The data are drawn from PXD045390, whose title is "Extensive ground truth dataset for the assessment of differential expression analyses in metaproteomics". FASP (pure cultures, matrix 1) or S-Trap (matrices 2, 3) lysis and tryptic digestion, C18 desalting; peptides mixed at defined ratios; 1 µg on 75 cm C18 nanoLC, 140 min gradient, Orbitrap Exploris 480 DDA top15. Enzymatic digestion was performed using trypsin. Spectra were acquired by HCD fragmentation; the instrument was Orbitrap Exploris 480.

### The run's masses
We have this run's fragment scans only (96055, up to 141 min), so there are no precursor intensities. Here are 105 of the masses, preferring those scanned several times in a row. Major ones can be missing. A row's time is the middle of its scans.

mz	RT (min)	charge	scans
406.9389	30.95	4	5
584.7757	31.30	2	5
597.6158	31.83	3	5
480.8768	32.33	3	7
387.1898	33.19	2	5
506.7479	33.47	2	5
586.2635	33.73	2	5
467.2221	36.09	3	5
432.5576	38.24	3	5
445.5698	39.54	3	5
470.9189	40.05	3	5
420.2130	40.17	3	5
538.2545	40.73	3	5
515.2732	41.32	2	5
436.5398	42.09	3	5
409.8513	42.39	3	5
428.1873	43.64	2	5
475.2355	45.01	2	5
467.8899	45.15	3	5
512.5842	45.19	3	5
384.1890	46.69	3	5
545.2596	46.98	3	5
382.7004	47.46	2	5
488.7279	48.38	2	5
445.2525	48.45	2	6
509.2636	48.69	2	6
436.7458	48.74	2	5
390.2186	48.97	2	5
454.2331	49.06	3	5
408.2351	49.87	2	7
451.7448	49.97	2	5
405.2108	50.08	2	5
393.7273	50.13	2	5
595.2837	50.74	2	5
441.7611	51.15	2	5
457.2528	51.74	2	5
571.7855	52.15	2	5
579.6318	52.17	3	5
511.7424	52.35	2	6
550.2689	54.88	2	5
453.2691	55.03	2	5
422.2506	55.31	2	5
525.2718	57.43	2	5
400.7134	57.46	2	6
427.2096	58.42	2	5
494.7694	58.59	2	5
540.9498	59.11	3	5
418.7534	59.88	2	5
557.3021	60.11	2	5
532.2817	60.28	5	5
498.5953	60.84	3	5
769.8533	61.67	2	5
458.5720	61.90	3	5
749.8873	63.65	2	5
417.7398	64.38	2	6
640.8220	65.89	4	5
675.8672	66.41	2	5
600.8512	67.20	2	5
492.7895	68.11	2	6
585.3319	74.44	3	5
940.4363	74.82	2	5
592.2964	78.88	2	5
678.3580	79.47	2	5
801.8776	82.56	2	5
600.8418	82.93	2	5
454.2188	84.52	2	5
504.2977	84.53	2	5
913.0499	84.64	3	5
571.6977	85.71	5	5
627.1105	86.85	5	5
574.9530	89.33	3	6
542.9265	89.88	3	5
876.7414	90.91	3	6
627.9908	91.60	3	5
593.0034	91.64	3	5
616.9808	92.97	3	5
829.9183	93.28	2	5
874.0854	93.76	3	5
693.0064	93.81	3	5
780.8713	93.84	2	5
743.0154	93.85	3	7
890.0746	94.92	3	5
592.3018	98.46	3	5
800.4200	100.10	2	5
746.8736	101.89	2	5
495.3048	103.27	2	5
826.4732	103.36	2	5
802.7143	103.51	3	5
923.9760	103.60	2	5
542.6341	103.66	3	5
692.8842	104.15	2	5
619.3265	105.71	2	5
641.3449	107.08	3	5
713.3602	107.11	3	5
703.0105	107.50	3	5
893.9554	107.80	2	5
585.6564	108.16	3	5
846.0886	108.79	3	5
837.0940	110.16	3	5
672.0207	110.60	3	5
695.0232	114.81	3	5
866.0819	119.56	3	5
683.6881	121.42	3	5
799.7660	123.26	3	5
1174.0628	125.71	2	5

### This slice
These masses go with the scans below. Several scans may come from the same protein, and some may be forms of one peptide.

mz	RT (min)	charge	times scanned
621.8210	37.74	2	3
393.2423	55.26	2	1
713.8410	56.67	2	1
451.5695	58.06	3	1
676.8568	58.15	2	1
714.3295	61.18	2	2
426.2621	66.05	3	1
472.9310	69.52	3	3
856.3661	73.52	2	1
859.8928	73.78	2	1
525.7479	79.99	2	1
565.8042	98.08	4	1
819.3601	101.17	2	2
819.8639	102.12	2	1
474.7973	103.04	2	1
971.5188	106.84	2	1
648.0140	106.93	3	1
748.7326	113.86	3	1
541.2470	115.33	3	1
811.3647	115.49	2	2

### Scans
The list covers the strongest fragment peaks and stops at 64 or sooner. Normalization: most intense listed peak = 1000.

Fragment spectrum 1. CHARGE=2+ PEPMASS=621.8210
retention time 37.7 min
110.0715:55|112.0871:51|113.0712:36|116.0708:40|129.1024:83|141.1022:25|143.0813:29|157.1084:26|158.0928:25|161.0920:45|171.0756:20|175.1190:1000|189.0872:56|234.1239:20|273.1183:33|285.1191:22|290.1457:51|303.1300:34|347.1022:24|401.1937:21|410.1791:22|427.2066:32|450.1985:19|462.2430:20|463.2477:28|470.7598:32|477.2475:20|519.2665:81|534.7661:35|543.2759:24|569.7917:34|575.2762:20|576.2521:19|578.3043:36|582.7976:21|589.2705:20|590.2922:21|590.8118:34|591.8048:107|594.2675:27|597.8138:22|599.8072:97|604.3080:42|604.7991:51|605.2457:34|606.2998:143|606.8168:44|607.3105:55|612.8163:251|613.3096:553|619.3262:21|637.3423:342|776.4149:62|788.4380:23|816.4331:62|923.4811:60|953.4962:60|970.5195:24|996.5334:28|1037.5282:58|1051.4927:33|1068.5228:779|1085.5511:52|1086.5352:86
Fragment matches: no ion series assigned
Putative peptide: unassigned

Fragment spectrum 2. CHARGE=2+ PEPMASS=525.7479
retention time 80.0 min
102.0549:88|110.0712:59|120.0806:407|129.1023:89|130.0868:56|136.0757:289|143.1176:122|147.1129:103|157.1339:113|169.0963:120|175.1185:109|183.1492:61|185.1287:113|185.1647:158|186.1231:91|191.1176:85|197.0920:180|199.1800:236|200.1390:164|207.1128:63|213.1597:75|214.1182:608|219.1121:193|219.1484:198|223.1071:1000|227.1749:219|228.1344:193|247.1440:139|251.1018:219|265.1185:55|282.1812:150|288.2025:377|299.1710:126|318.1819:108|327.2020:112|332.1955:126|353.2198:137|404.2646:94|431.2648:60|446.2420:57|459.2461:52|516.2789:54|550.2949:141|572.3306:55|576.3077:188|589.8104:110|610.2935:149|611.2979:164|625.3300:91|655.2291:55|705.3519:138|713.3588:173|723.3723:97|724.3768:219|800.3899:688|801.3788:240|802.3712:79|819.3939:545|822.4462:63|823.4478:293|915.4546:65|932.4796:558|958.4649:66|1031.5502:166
Fragment matches: 175.12 [y1], 288.20 [y2], 550.29 [y4], 713.36 [y5], 800.39 [y6], 251.10 [b2], 223.11 [a2], 120.08 [immonium F], 136.08 [immonium Y]
Putative peptide: SYSYFDIR
Reliability: firm, 99%
Alternatives: -
Source protein: Conserved hypothetical exported protein (RL2651, Q1MFY4, Rhizobium johnstonii)
Likely co-fragmented peptide: VNLAFVINEGDRTK, 3+, precursor 525.95. Ions: 147.11 [y1], 214.12 [b2], 327.20 [b3], 576.31 [y5], 705.35 [y6], 819.39 [y7], 932.48 [y8], 1031.55 [y9]

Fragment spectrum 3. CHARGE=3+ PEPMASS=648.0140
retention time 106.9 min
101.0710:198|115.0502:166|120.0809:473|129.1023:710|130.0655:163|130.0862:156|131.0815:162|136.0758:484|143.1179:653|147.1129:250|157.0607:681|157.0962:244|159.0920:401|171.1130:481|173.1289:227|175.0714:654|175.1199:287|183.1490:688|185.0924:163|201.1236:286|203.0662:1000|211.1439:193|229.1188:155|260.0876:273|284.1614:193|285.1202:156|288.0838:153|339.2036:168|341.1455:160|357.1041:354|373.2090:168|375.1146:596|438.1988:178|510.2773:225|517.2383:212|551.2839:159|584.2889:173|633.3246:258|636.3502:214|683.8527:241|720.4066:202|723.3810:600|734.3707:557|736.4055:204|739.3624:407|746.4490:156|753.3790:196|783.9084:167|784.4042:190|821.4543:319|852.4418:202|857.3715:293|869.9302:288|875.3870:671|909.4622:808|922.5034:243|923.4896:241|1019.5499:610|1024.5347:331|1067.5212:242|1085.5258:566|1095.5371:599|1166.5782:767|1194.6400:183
Fragment matches: 147.11 [y1], 720.41 [y7], 821.45 [y8], 922.50 [y9], 1019.55 [y10], 510.28 [y10 2+], 171.11 [b2], 739.36 [b8], 852.44 [b9], 923.49 [b10], 129.10 [y1-H2O], 130.09 [y1-NH3], 201.12 [y2-NH3], 143.12 [a2], 339.20 [internal PGIA], 120.08 [immonium F]
Putative peptide: AVGELDPGIAPTTAFNVAAK
Reliability: good, 90%
Alternatives: -
Source protein: Dihydroxyacetone kinase (dhaLp12, Q1M477, Rhizobium johnstonii)
Likely co-fragmented peptide: SDGDVTTVAWWSAFKDR, 3+, precursor 647.64. Ions: 175.12 [y1], 203.07 [b2], 260.09 [b3], 375.11 [b4], 636.35 [y5], 723.38 [y6], 909.46 [y7], 1095.54 [y8], 1166.58 [y9]

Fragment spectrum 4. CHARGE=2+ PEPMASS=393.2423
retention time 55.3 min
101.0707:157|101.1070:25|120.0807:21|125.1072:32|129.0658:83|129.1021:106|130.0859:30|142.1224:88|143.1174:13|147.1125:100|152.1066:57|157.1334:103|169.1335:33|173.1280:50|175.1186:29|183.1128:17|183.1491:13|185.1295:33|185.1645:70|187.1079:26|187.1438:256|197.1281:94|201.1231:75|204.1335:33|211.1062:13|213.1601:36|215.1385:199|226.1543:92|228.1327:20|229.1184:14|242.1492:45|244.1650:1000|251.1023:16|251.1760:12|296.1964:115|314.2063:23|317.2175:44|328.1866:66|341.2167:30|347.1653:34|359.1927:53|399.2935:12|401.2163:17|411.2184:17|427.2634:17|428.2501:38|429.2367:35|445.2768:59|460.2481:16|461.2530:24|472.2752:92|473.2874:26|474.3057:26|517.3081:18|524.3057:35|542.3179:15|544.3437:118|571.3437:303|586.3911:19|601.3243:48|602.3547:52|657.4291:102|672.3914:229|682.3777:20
Fragment matches: 147.11 [y1], 244.17 [y2], 359.19 [y3], 472.28 [y4], 571.34 [y5], 672.39 [y6], 215.14 [b2], 314.21 [b3], 542.32 [b5], 129.10 [y1-H2O], 130.09 [y1-NH3], 226.15 [y2-H2O], 328.19 [y6-NH3 2+], 197.13 [b2-H2O], 296.20 [b3-H2O], 524.31 [b5-H2O], 187.14 [a2], 173.13 [internal TV-CO], 183.11 [internal TV-H2O], 185.16 [internal VI-CO], 201.12 [internal TV], 213.16 [internal VI], 229.12 [internal ID], 429.24 [internal TVID], 101.11 [immonium K]
Putative peptide: LTVIDPK
Reliability: firm, 99%
Alternatives: -
Source protein: ATP-binding component of ABC transporter (RL0491, Q1MM18, Rhizobium johnstonii)

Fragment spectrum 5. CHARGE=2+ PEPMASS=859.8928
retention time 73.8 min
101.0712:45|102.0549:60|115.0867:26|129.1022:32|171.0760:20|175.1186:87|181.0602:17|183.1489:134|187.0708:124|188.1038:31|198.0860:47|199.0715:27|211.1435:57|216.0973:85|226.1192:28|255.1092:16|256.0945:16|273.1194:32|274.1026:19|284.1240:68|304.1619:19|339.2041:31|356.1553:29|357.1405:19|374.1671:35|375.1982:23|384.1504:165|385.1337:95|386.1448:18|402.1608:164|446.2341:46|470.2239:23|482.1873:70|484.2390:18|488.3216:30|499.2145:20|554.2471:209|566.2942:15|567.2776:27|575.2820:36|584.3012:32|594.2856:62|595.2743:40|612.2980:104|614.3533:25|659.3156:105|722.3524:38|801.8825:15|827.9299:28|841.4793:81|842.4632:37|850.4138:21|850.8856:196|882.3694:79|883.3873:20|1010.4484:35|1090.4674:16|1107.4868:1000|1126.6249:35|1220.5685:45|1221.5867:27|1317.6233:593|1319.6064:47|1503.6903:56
Fragment matches: 175.12 [y1], 304.16 [y2], 375.20 [y3], 446.23 [y4], 575.28 [y5], 722.35 [y6], 882.37 [y7], 1107.49 [y9], 554.25 [y9 2+], 1220.57 [y10], 1317.62 [y11], 659.32 [y11 2+], 1503.69 [y13], 216.10 [b2], 273.12 [b3], 402.16 [b4], 499.21 [b5], 612.30 [b6], 1090.47 [y9-NH3], 198.09 [b2-H2O], 199.07 [b2-NH3], 255.11 [b3-H2O], 256.09 [b3-NH3], 384.15 [b4-H2O], 385.13 [b4-NH3], 482.19 [b5-NH3], 594.29 [b6-H2O], 595.27 [b6-NH3], 101.07 [a1], 188.10 [a2], 374.17 [a4], 584.30 [a6], 850.89 [parent-H2O 2+], 183.15 [internal PL-CO], 187.07 [internal GE], 211.14 [internal PL], 226.12 [internal PQ], 274.10 [internal SGE], 284.12 [internal GEP], 339.20 [internal LPQ], 102.05 [immonium E]
Putative peptide: QSGEPLPQC(cam)FEAAER
Reliability: firm, 99%
Alternatives: -
Source protein: Dihydroxyacetone kinase (dhaLp12, Q1M477, Rhizobium johnstonii)

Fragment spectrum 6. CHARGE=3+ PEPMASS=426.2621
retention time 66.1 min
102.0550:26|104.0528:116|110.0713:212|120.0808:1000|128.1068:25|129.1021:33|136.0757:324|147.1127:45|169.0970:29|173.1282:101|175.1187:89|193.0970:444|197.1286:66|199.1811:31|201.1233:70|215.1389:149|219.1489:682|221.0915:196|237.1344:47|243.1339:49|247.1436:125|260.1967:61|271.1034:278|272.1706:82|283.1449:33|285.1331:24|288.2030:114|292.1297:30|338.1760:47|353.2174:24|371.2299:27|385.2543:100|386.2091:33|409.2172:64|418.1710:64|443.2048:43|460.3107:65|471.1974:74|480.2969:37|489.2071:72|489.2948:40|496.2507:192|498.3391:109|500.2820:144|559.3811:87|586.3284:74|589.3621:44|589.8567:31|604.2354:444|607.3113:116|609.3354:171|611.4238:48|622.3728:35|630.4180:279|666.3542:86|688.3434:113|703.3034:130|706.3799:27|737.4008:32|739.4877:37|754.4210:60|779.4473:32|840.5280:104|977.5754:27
Fragment matches: 175.12 [y1], 272.17 [y2], 385.25 [y3], 498.34 [y4], 611.42 [y5], 739.49 [y6], 840.53 [y7], 977.58 [y8], 489.29 [y8 2+], 589.36 [y10 2+], 201.12 [b2], 666.35 [b6], 779.45 [b7], 480.30 [y8-H2O 2+], 173.13 [a2], 110.07 [immonium H]
Putative peptide: VTVHTQIILPR
Reliability: firm, 99%
Alternatives: -
Source protein: Conserved hypothetical exported protein (RL2651, Q1MFY4, Rhizobium johnstonii)
Likely co-fragmented peptide: GYAVSIIK, 2+, precursor 425.76. Ions: 147.11 [y1], 221.09 [b2], 260.20 [y2], 292.13 [b3], 460.31 [y4], 559.38 [y5], 630.42 [y6]

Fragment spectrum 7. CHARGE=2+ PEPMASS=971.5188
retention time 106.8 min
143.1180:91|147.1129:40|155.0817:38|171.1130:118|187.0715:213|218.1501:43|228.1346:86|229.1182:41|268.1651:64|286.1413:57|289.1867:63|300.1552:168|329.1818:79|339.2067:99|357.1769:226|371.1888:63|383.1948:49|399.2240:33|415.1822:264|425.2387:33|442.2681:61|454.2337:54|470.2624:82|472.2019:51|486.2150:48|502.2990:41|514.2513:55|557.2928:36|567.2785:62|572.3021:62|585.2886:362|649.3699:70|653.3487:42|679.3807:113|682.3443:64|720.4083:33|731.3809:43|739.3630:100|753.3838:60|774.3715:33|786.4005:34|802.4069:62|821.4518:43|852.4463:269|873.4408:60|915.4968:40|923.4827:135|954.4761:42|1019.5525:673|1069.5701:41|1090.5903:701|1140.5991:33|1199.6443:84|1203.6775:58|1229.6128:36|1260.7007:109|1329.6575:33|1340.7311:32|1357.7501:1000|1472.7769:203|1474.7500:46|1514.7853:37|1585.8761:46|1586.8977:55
Same neutral mass as scan 3, in a different charge state and at about the same time. Shared peaks include that scan's b2, b8, b9, b10, y1, y7, y8 and y10.
Fragment matches: 147.11 [y1], 218.15 [y2], 289.19 [y3], 502.30 [y5], 649.37 [y6], 720.41 [y7], 821.45 [y8], 1019.55 [y10], 1090.59 [y11], 1203.68 [y12], 1260.70 [y13], 1357.75 [y14], 679.38 [y14 2+], 1472.78 [y15], 171.11 [b2], 228.13 [b3], 357.18 [b4], 470.26 [b5], 585.29 [b6], 682.34 [b7], 739.36 [b8], 852.45 [b9], 923.48 [b10], 1340.73 [y14-NH3], 567.28 [b6-H2O], 143.12 [a2], 329.18 [a4], 442.27 [a5], 557.29 [a6], 155.08 [internal PG], 187.07 [internal GE], 229.12 [internal LD], 268.17 [internal PGI], 286.14 [internal VGE], 300.16 [internal GEL], 383.19 [internal LDPG], 399.22 [internal VGEL], 415.18 [internal GELD]
Putative peptide: AVGELDPGIAPTTAFNVAAK
Reliability: firm, 99%
Alternatives: -
Source protein: Dihydroxyacetone kinase (dhaLp12, Q1M477, Rhizobium johnstonii)

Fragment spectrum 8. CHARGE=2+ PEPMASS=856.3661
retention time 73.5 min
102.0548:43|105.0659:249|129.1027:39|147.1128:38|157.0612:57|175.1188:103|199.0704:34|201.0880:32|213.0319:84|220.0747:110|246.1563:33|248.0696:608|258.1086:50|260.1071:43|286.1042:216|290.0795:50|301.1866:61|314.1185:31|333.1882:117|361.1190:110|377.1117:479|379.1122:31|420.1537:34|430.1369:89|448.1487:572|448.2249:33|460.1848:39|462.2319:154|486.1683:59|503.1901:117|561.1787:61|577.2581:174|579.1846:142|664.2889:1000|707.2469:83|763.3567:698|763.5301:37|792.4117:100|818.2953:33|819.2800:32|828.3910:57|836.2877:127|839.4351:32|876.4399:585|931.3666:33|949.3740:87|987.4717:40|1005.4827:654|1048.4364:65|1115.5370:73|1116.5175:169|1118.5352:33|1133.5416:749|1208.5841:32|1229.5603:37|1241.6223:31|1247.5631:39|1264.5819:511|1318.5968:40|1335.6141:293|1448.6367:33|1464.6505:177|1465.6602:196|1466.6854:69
Fragment matches: 175.12 [y1], 246.16 [y2], 333.19 [y3], 462.23 [y4], 577.26 [y5], 664.29 [y6], 763.36 [y7], 876.44 [y8], 1005.48 [y9], 1133.54 [y10], 1264.58 [y11], 1335.61 [y12], 1464.65 [y13], 248.07 [b2], 377.11 [b3], 448.15 [b4], 579.18 [b5], 707.25 [b6], 836.29 [b7], 949.37 [b8], 1048.44 [b9], 987.47 [y9-H2O], 1115.54 [y10-H2O], 1116.52 [y10-NH3], 1247.56 [y11-NH3], 1318.60 [y12-NH3], 430.14 [b4-H2O], 561.18 [b5-H2O], 931.37 [b8-H2O], 220.07 [a2], 420.15 [a4], 201.09 [internal EA], 258.11 [internal QE], 260.11 [internal MQ], 290.08 [internal C(cam)E], 361.12 [internal C(cam)EA], 460.18 [internal EAMQ], 102.05 [immonium E], 1465.66 [y13 isotope]
Putative peptide: SC(cam)EAMQELVSDESAR
Reliability: firm, 99%
Alternatives: -
Source protein: Conserved hypothetical exported protein (RL2651, Q1MFY4, Rhizobium johnstonii)

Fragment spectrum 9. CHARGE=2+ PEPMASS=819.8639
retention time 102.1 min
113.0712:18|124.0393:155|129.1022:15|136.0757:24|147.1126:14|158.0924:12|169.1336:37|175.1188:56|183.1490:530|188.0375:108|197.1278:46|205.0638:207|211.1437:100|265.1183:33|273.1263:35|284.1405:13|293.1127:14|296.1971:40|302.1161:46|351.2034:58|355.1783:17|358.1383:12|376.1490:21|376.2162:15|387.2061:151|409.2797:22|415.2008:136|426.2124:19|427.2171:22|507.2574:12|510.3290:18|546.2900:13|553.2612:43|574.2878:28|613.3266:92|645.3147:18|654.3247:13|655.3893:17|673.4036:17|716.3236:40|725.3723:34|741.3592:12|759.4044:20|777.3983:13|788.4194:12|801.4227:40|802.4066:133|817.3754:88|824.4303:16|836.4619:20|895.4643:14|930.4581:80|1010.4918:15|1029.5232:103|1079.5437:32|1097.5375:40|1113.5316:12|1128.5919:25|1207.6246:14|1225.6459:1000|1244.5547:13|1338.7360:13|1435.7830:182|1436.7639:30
Fragment matches: 147.11 [y1], 376.22 [y4], 507.26 [y5], 654.32 [y6], 725.37 [y7], 824.43 [y8], 895.46 [y9], 1010.49 [y10], 1097.54 [y11], 1244.55 [y12], 293.11 [b2], 129.10 [y1-H2O], 376.15 [b3-H2O], 265.12 [a2], 136.08 [immonium Y]
Putative peptide: EYTM(ox)SDAVAFMTGAK via the M+1 peak
Reliability: good, 90%
Alternatives: -
Source protein: ATP-binding component of ABC transporter (RL0491, Q1MM18, Rhizobium johnstonii)

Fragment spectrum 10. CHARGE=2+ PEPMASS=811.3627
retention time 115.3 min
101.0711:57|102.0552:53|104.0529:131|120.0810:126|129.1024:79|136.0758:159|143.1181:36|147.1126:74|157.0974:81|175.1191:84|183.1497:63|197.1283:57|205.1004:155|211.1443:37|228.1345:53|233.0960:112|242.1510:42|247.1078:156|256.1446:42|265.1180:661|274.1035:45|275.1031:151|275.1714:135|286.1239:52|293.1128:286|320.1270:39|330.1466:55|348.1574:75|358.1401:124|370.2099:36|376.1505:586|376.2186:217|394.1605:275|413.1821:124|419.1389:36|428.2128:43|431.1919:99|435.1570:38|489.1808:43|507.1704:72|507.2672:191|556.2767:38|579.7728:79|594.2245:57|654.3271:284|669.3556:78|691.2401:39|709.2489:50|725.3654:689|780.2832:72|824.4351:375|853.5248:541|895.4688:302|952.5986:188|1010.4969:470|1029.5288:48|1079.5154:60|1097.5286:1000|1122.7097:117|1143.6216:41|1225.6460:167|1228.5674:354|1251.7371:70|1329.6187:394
Fragment matches: 147.11 [y1], 275.17 [y3], 376.22 [y4], 654.33 [y6], 725.37 [y7], 824.44 [y8], 895.47 [y9], 1010.50 [y10], 1097.53 [y11], 1228.57 [y12], 1329.62 [y13], 293.11 [b2], 394.16 [b3], 129.10 [y1-H2O], 1079.52 [y11-H2O], 275.10 [b2-H2O], 376.15 [b3-H2O], 594.22 [b5-H2O], 709.25 [b6-H2O], 780.28 [b7-H2O], 102.06 [a1], 265.12 [a2], 205.10 [internal TM-CO], 233.10 [internal TM], 242.15 [internal AVA], 274.10 [internal SDA], 320.13 [internal TMS], 435.16 [internal TMSD], 104.05 [immonium M], 120.08 [immonium F], 136.08 [immonium Y]
Putative peptide: EYTMSDAVAFMTGAK
Reliability: firm, 99%
Alternatives: -
Source protein: ATP-binding component of ABC transporter (RL0491, Q1MM18, Rhizobium johnstonii)

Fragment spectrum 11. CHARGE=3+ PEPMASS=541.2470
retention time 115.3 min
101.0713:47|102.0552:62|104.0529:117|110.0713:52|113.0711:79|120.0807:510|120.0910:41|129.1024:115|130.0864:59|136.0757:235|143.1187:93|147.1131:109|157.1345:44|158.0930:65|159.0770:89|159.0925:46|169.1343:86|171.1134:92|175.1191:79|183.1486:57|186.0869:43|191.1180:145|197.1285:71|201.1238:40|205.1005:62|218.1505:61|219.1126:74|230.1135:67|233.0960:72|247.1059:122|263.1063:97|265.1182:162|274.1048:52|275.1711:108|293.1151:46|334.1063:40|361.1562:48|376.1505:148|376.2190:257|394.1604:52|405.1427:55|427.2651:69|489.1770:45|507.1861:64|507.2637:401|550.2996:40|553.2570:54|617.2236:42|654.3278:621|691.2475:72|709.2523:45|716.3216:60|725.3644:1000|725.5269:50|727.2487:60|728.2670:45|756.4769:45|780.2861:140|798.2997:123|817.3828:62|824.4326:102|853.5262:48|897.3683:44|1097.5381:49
Same neutral mass as scan 10, at another charge and at about the same time. Recurring here: that scan's b3, y1, y3, y4, y6, y7, y8 and y11.
Fragment matches: 147.11 [y1], 218.15 [y2], 275.17 [y3], 376.22 [y4], 507.26 [y5], 654.33 [y6], 725.36 [y7], 824.43 [y8], 1097.54 [y11], 293.12 [b2], 394.16 [b3], 798.30 [b7], 897.37 [b8], 129.10 [y1-H2O], 130.09 [y1-NH3], 201.12 [y2-NH3], 376.15 [b3-H2O], 507.19 [b4-H2O], 709.25 [b6-H2O], 780.29 [b7-H2O], 102.06 [a1], 265.12 [a2], 143.12 [internal AV-CO], 159.08 [internal TG], 171.11 [internal AV], 191.12 [internal AF-CO], 205.10 [internal TM-CO], 219.11 [internal AF], 230.11 [internal TGA], 233.10 [internal TM], 274.10 [internal SDA], 334.11 [internal MSD], 361.16 [internal MTGA], 405.14 [internal MSDA], 104.05 [immonium M], 120.08 [immonium F], 136.08 [immonium Y]
Putative peptide: EYTMSDAVAFMTGAK
Reliability: firm, 99%
Alternatives: -
Source protein: ATP-binding component of ABC transporter (RL0491, Q1MM18, Rhizobium johnstonii)

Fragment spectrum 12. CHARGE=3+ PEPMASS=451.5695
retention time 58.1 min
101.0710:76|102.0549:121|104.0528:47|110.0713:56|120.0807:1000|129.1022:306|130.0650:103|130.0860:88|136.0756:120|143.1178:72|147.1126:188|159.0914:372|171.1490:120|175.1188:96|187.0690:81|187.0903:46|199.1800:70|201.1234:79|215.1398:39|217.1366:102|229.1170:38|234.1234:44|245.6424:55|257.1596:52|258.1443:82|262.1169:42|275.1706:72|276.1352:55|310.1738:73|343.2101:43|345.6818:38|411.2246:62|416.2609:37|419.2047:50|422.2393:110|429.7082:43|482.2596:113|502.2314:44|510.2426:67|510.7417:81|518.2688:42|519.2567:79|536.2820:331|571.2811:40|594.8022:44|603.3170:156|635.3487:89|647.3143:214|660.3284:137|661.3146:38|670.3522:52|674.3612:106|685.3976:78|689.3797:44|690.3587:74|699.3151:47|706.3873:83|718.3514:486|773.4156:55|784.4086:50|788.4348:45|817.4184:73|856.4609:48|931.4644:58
Fragment matches: 147.11 [y1], 275.17 [y2], 422.24 [y3], 536.28 [y4], 635.35 [y5], 706.39 [y6], 603.32 [y10 2+], 419.20 [b3], 518.27 [b4], 647.31 [b5], 718.35 [b6], 817.42 [b7], 931.46 [b8], 129.10 [y1-H2O], 130.09 [y1-NH3], 257.16 [y2-H2O], 258.14 [y2-NH3], 519.26 [y4-NH3], 690.36 [a6], 201.12 [internal VE-CO], 229.12 [internal VE], 234.12 [internal NF-CO], 262.12 [internal NF], 276.14 [internal FQ], 101.07 [immonium Q], 102.05 [immonium E], 120.08 [immonium F]
Putative peptide: FDRVEAVNFQK
Reliability: firm, 99%
Alternatives: -
Source protein: Conserved hypothetical exported protein (RL2651, Q1MFY4, Rhizobium johnstonii)

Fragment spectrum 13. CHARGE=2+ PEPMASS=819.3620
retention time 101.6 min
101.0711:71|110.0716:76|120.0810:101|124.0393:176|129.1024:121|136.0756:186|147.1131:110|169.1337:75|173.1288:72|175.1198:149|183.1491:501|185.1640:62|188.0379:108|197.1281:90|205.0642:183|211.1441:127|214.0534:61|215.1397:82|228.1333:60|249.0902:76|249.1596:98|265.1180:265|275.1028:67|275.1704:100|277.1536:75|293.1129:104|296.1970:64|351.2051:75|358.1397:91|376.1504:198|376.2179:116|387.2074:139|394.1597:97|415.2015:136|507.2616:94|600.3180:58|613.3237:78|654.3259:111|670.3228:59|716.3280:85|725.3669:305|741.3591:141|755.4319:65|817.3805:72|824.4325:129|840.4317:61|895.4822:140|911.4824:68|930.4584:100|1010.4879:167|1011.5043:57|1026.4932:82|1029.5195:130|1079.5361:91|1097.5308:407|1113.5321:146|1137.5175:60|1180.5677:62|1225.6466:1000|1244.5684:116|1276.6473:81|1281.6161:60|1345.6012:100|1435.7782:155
Compared with scan 11, this peptide measures about 15.99 Da heavier. Shared peaks include that scan's y1, y3, y4, y5, y6, y7, y8 and y11.
Fragment matches: 147.11 [y1], 275.17 [y3], 376.22 [y4], 507.26 [y5], 654.33 [y6], 725.37 [y7], 824.43 [y8], 895.48 [y9], 1010.49 [y10], 1097.53 [y11], 1244.57 [y12], 1345.60 [y13], 293.11 [b2], 394.16 [b3], 129.10 [y1-H2O], 1079.54 [y11-H2O], 1180.57 [y12-CH4SO], 1281.62 [y13-CH4SO], 275.10 [b2-H2O], 376.15 [b3-H2O], 265.12 [a2], 120.08 [immonium F], 136.08 [immonium Y]
Putative peptide: EYTM(ox)SDAVAFMTGAK
Reliability: firm, 99%
Alternatives: -
Source protein: ATP-binding component of ABC transporter (RL0491, Q1MM18, Rhizobium johnstonii)

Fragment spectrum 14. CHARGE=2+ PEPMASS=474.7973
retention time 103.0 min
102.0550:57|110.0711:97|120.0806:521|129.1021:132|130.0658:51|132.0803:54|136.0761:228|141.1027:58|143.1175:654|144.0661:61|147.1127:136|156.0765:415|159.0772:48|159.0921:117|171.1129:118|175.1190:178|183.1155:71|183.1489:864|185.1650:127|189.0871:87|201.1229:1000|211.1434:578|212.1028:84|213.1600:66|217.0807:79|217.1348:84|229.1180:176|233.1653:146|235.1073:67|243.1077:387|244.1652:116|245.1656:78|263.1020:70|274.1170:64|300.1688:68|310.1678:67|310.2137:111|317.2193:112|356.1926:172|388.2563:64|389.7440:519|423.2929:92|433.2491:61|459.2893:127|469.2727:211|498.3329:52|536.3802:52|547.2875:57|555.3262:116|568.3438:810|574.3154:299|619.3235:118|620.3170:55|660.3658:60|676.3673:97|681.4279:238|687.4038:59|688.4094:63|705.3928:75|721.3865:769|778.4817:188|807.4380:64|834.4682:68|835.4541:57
Fragment matches: 156.08 [y1], 243.11 [y2], 356.19 [y3], 469.27 [y4], 568.34 [y5], 681.43 [y6], 778.48 [y7], 389.74 [y7 2+], 171.11 [b2], 143.12 [a2], 310.21 [internal PIV], 423.29 [internal LPIV], 536.38 [internal PIVLI], 110.07 [immonium H]
Putative peptide: GLPIVLISH
Reliability: firm, 98%
Alternatives: -
Source protein: ATP-binding component of ABC transporter (RL0491, Q1MM18, Rhizobium johnstonii)

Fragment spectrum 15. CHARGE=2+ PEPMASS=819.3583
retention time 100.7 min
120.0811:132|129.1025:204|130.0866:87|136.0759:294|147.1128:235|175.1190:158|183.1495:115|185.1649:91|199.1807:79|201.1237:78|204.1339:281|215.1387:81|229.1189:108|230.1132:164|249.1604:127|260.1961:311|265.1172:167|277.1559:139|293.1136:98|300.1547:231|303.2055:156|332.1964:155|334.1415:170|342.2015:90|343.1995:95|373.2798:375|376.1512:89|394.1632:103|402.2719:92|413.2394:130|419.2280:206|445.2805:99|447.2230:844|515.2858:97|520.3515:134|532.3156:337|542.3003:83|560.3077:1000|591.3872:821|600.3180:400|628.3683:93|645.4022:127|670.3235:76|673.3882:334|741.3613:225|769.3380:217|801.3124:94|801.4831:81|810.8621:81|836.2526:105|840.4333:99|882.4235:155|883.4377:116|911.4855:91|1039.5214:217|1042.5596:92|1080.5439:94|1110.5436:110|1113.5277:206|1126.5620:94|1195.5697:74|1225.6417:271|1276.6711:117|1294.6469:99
Same precursor as scan 13. A modification may sit on another residue here, which would move the fragments between the two sites. Recurring here: scan 13's b2, b3 and y1.
Fragment matches: 147.11 [y1], 670.32 [y6], 741.36 [y7], 840.43 [y8], 1113.53 [y11], 293.11 [b2], 394.16 [b3], 129.10 [y1-H2O], 130.09 [y1-NH3], 201.12 [y2-NH3], 376.15 [b3-H2O], 265.12 [a2], 230.11 [internal TGA], 120.08 [immonium F], 136.08 [immonium Y]
Putative peptide: EYTMSDAVAFM(ox)TGAK
Reliability: firm, 99%
Alternatives: -
Source protein: ATP-binding component of ABC transporter (RL0491, Q1MM18, Rhizobium johnstonii)

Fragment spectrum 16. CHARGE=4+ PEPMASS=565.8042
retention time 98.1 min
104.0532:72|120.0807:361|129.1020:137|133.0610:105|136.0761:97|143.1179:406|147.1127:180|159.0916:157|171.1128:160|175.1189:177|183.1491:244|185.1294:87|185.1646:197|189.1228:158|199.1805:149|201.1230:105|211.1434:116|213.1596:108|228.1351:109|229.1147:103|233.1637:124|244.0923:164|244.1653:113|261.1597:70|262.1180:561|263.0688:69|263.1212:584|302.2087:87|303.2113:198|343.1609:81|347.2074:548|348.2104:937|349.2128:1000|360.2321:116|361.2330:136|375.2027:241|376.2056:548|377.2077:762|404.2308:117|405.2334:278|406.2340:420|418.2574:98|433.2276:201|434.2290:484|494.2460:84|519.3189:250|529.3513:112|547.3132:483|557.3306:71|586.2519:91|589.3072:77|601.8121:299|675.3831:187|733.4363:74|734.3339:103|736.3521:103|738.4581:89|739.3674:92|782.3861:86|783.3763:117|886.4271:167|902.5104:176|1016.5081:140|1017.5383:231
Fragment matches: 175.12 [y1], 736.35 [y6], 734.33 [y12 2+], 171.11 [b2], 143.12 [a2], 104.05 [immonium M], 120.08 [immonium F]
Putative peptide: GLPIVLISHNM(ox)PHVFEVADR
Reliability: tentative, 45%
Alternatives: -
Source protein: ATP-binding component of ABC transporter (RL0491, Q1MM18, Rhizobium johnstonii), if the peptide is right
Likely co-fragmented peptide: IDNLTQWLK, 2+, precursor 565.81. Ions: 147.11 [y1], 343.16 [b3], 675.38 [y5], 902.51 [y7], 1017.54 [y8]

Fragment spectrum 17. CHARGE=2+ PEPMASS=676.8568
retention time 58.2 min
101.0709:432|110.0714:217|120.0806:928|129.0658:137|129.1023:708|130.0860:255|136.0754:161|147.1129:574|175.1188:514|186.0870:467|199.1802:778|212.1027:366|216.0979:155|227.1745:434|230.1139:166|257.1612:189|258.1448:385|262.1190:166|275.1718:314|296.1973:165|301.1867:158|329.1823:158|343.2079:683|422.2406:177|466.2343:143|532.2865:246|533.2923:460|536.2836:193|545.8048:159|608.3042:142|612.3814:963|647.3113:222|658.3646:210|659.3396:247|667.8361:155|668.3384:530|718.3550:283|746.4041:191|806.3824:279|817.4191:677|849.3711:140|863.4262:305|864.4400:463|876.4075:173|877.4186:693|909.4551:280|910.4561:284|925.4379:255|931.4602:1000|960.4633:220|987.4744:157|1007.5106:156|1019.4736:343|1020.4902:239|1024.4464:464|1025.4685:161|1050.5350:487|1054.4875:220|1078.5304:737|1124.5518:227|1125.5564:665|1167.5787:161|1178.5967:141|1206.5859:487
The same neutral mass as scan 12, in a different charge state and at about the same time. Recurring here: scan 12's b5, b6, b7, b8, y1, y2, y3 and y4.
Fragment matches: 147.11 [y1], 275.17 [y2], 422.24 [y3], 536.28 [y4], 545.80 [y9 2+], 647.31 [b5], 718.36 [b6], 817.42 [b7], 931.46 [b8], 466.23 [b8 2+], 1078.53 [b9], 1206.59 [b10], 129.10 [y1-H2O], 130.09 [y1-NH3], 257.16 [y2-H2O], 258.14 [y2-NH3], 1050.54 [a9], 1178.60 [a10], 668.34 [parent-NH3 2+], 101.07 [immonium Q], 120.08 [immonium F]
Putative peptide: FDRVEAVNFQK
Reliability: good, 90%
Alternatives: -
Source protein: Conserved hypothetical exported protein (RL2651, Q1MFY4, Rhizobium johnstonii)

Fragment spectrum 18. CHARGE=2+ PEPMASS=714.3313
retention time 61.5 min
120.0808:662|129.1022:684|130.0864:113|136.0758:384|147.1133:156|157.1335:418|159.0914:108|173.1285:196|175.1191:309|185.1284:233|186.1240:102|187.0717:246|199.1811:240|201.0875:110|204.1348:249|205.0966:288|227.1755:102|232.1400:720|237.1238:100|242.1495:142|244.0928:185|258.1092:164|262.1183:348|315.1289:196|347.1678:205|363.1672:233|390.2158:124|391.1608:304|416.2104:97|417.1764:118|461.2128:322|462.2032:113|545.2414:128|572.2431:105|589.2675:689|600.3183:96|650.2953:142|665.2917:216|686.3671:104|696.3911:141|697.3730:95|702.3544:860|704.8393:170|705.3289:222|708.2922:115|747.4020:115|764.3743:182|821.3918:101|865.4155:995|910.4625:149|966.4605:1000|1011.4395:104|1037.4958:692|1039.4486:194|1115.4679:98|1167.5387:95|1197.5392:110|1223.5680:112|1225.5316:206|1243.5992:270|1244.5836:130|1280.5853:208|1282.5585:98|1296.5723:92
Fragment matches: 175.12 [y1], 232.14 [y2], 461.21 [y4], 589.27 [y5], 702.35 [y6], 865.42 [y7], 966.46 [y8], 1037.50 [y9], 1223.57 [y11], 1280.59 [y12], 205.10 [b2], 262.12 [b3], 391.16 [b4], 462.20 [b5], 572.24 [y5-NH3], 545.24 [b6-H2O], 708.29 [b7-H2O], 821.39 [b8-H2O], 363.17 [a4], 705.33 [parent-H2O 2+], 187.07 [internal GE], 201.09 [internal EA], 242.15 [internal IQ], 244.09 [internal QD], 258.11 [internal GEA], 315.13 [internal GGEA], 120.08 [immonium F], 136.08 [immonium Y]
Putative peptide: FGGEATYIQDNGR
Reliability: good, 95%
Alternatives: -
Source protein: Conserved hypothetical exported protein (RL2651, Q1MFY4, Rhizobium johnstonii) (or a close relative)

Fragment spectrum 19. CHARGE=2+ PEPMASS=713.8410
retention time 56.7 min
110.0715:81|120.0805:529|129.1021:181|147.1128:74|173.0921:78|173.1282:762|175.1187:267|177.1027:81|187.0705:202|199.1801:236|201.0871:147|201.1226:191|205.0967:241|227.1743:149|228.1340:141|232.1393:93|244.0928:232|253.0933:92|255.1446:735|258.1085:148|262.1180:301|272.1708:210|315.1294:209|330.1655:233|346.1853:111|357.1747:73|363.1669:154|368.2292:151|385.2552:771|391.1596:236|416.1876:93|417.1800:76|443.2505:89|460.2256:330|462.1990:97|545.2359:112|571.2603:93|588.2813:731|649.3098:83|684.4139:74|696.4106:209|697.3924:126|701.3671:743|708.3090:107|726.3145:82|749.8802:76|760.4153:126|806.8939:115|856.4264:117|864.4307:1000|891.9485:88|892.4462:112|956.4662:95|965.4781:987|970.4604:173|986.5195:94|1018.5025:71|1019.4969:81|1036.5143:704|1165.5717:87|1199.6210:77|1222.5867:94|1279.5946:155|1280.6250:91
Fragment matches: 175.12 [y1], 232.14 [y2], 346.19 [y3], 460.23 [y4], 588.28 [y5], 701.37 [y6], 864.43 [y7], 965.48 [y8], 1036.51 [y9], 1165.57 [y10], 1222.59 [y11], 1279.59 [y12], 205.10 [b2], 262.12 [b3], 391.16 [b4], 462.20 [b5], 726.31 [b7], 571.26 [y5-NH3], 1018.50 [y9-H2O], 1019.50 [y9-NH3], 545.24 [b6-H2O], 177.10 [a2], 363.17 [a4], 173.09 [internal AT], 187.07 [internal GE], 201.09 [internal EA], 244.09 [internal GGE], 258.11 [internal GEA], 315.13 [internal GGEA], 120.08 [immonium F]
Putative peptide: FGGEATYIQNNGR
Reliability: firm, 99%
Alternatives: -
Source protein: Conserved hypothetical exported protein (RL2651, Q1MFY4, Rhizobium johnstonii)

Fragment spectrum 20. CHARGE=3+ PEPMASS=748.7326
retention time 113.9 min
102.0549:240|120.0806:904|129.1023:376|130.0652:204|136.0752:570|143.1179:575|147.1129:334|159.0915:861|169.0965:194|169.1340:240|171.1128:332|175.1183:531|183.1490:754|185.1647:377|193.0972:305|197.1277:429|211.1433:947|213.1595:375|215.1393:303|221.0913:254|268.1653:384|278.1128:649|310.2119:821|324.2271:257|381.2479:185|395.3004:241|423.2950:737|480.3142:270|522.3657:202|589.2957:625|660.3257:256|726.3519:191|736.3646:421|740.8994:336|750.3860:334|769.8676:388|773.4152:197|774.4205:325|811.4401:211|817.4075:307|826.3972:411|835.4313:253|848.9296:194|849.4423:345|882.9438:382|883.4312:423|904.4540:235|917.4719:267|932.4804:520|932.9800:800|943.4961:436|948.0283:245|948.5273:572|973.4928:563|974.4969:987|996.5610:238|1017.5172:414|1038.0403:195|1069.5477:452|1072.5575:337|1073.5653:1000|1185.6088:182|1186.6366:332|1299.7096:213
Fragment matches: 175.12 [y1], 589.30 [y5], 736.36 [y6], 835.43 [y7], 1069.55 [y9], 726.35 [y12 2+], 769.87 [y13 2+], 826.40 [y14 2+], 882.94 [y15 2+], 932.48 [y16 2+], 171.11 [b2], 268.17 [b3], 381.25 [b4], 480.31 [b5], 817.41 [y7-H2O], 143.12 [a2], 324.23 [internal LPI], 102.05 [immonium E], 120.08 [immonium F], 932.98 [y16 2+ isotope]
Putative peptide: GLPIVLISHNMPHVFEVADR
Reliability: firm, 99%
Alternatives: -
Source protein: ATP-binding component of ABC transporter (RL0491, Q1MM18, Rhizobium johnstonii)
Likely co-fragmented peptide: VPLIVGVIDPTTDR, 2+, precursor 747.93. Ions: 197.13 [b2], 310.21 [b3], 423.30 [b4], 522.37 [b5], 973.49 [y9], 1072.56 [y10]

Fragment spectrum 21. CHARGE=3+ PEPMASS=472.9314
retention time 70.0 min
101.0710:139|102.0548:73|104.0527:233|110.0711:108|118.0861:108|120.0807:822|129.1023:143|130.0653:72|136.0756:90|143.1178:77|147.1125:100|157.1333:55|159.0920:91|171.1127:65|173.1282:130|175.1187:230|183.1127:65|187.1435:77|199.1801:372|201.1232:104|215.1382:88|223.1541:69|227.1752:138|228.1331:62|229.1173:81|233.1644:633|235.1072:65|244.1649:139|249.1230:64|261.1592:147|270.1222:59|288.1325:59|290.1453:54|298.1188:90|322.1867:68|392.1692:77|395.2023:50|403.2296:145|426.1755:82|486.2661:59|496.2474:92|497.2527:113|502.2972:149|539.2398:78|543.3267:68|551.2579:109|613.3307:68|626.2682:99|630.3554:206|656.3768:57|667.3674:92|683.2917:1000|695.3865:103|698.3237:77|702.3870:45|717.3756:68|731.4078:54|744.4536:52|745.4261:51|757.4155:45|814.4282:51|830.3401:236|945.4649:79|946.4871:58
Fragment matches: no ion series assigned
Putative peptide: no peptide assigned

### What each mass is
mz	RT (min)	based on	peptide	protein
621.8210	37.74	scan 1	unassigned	-
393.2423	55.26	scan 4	LTVIDPK	ATP-binding component of ABC transporter (Q1MM18)
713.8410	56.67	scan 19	FGGEATYIQNNGR	Conserved hypothetical exported protein (Q1MFY4)
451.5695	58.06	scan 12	FDRVEAVNFQK	Conserved hypothetical exported protein (Q1MFY4)
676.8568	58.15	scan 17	FDRVEAVNFQK	Conserved hypothetical exported protein (Q1MFY4)
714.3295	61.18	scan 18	FGGEATYIQDNGR	Conserved hypothetical exported protein (Q1MFY4) (or a close relative)
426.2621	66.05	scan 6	VTVHTQIILPR	Conserved hypothetical exported protein (Q1MFY4)
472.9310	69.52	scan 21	unassigned	-
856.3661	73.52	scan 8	SC(cam)EAMQELVSDESAR	Conserved hypothetical exported protein (Q1MFY4)
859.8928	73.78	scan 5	QSGEPLPQC(cam)FEAAER	dhaLp12
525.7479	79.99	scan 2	SYSYFDIR	Conserved hypothetical exported protein (Q1MFY4)
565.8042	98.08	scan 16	GLPIVLISHNM(ox)PHVFEVADR (only a guess)	ATP-binding component of ABC transporter (Q1MM18), if the peptide is right
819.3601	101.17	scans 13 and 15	EYTM(ox)SDAVAFMTGAK	ATP-binding component of ABC transporter (Q1MM18)
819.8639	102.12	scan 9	EYTM(ox)SDAVAFMTGAK via the M+1 peak	ATP-binding component of ABC transporter (Q1MM18)
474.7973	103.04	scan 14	GLPIVLISH	ATP-binding component of ABC transporter (Q1MM18)
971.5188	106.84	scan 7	AVGELDPGIAPTTAFNVAAK	dhaLp12
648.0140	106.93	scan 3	AVGELDPGIAPTTAFNVAAK	dhaLp12
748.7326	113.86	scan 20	GLPIVLISHNMPHVFEVADR	ATP-binding component of ABC transporter (Q1MM18)
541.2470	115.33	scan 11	EYTMSDAVAFMTGAK	ATP-binding component of ABC transporter (Q1MM18)
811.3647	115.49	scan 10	EYTMSDAVAFMTGAK	ATP-binding component of ABC transporter (Q1MM18)

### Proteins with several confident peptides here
- Scans 2, 6, 8, 12, 17, 18 and 19: 6 peptides of Conserved hypothetical exported protein (RL2651, Q1MFY4, Rhizobium johnstonii). These scans cover residues 29-36, 69-81, 89-99, 151-165 and 177-187 of its 204 residues. 1 of the peptides could also come from a close relative.
- Scans 3, 5 and 7: 2 peptides of Dihydroxyacetone kinase (dhaLp12, Q1M477, Rhizobium johnstonii). These scans cover residues 52-71 and 147-161 of its 214 residues.
- Scans 4, 9, 10, 11, 13, 14, 15 and 20: 4 peptides of ATP-binding component of ABC transporter (RL0491, Q1MM18, Rhizobium johnstonii). These scans cover residues 206-225 and 235-256 of its 265 residues. Scan 16 may belong here too.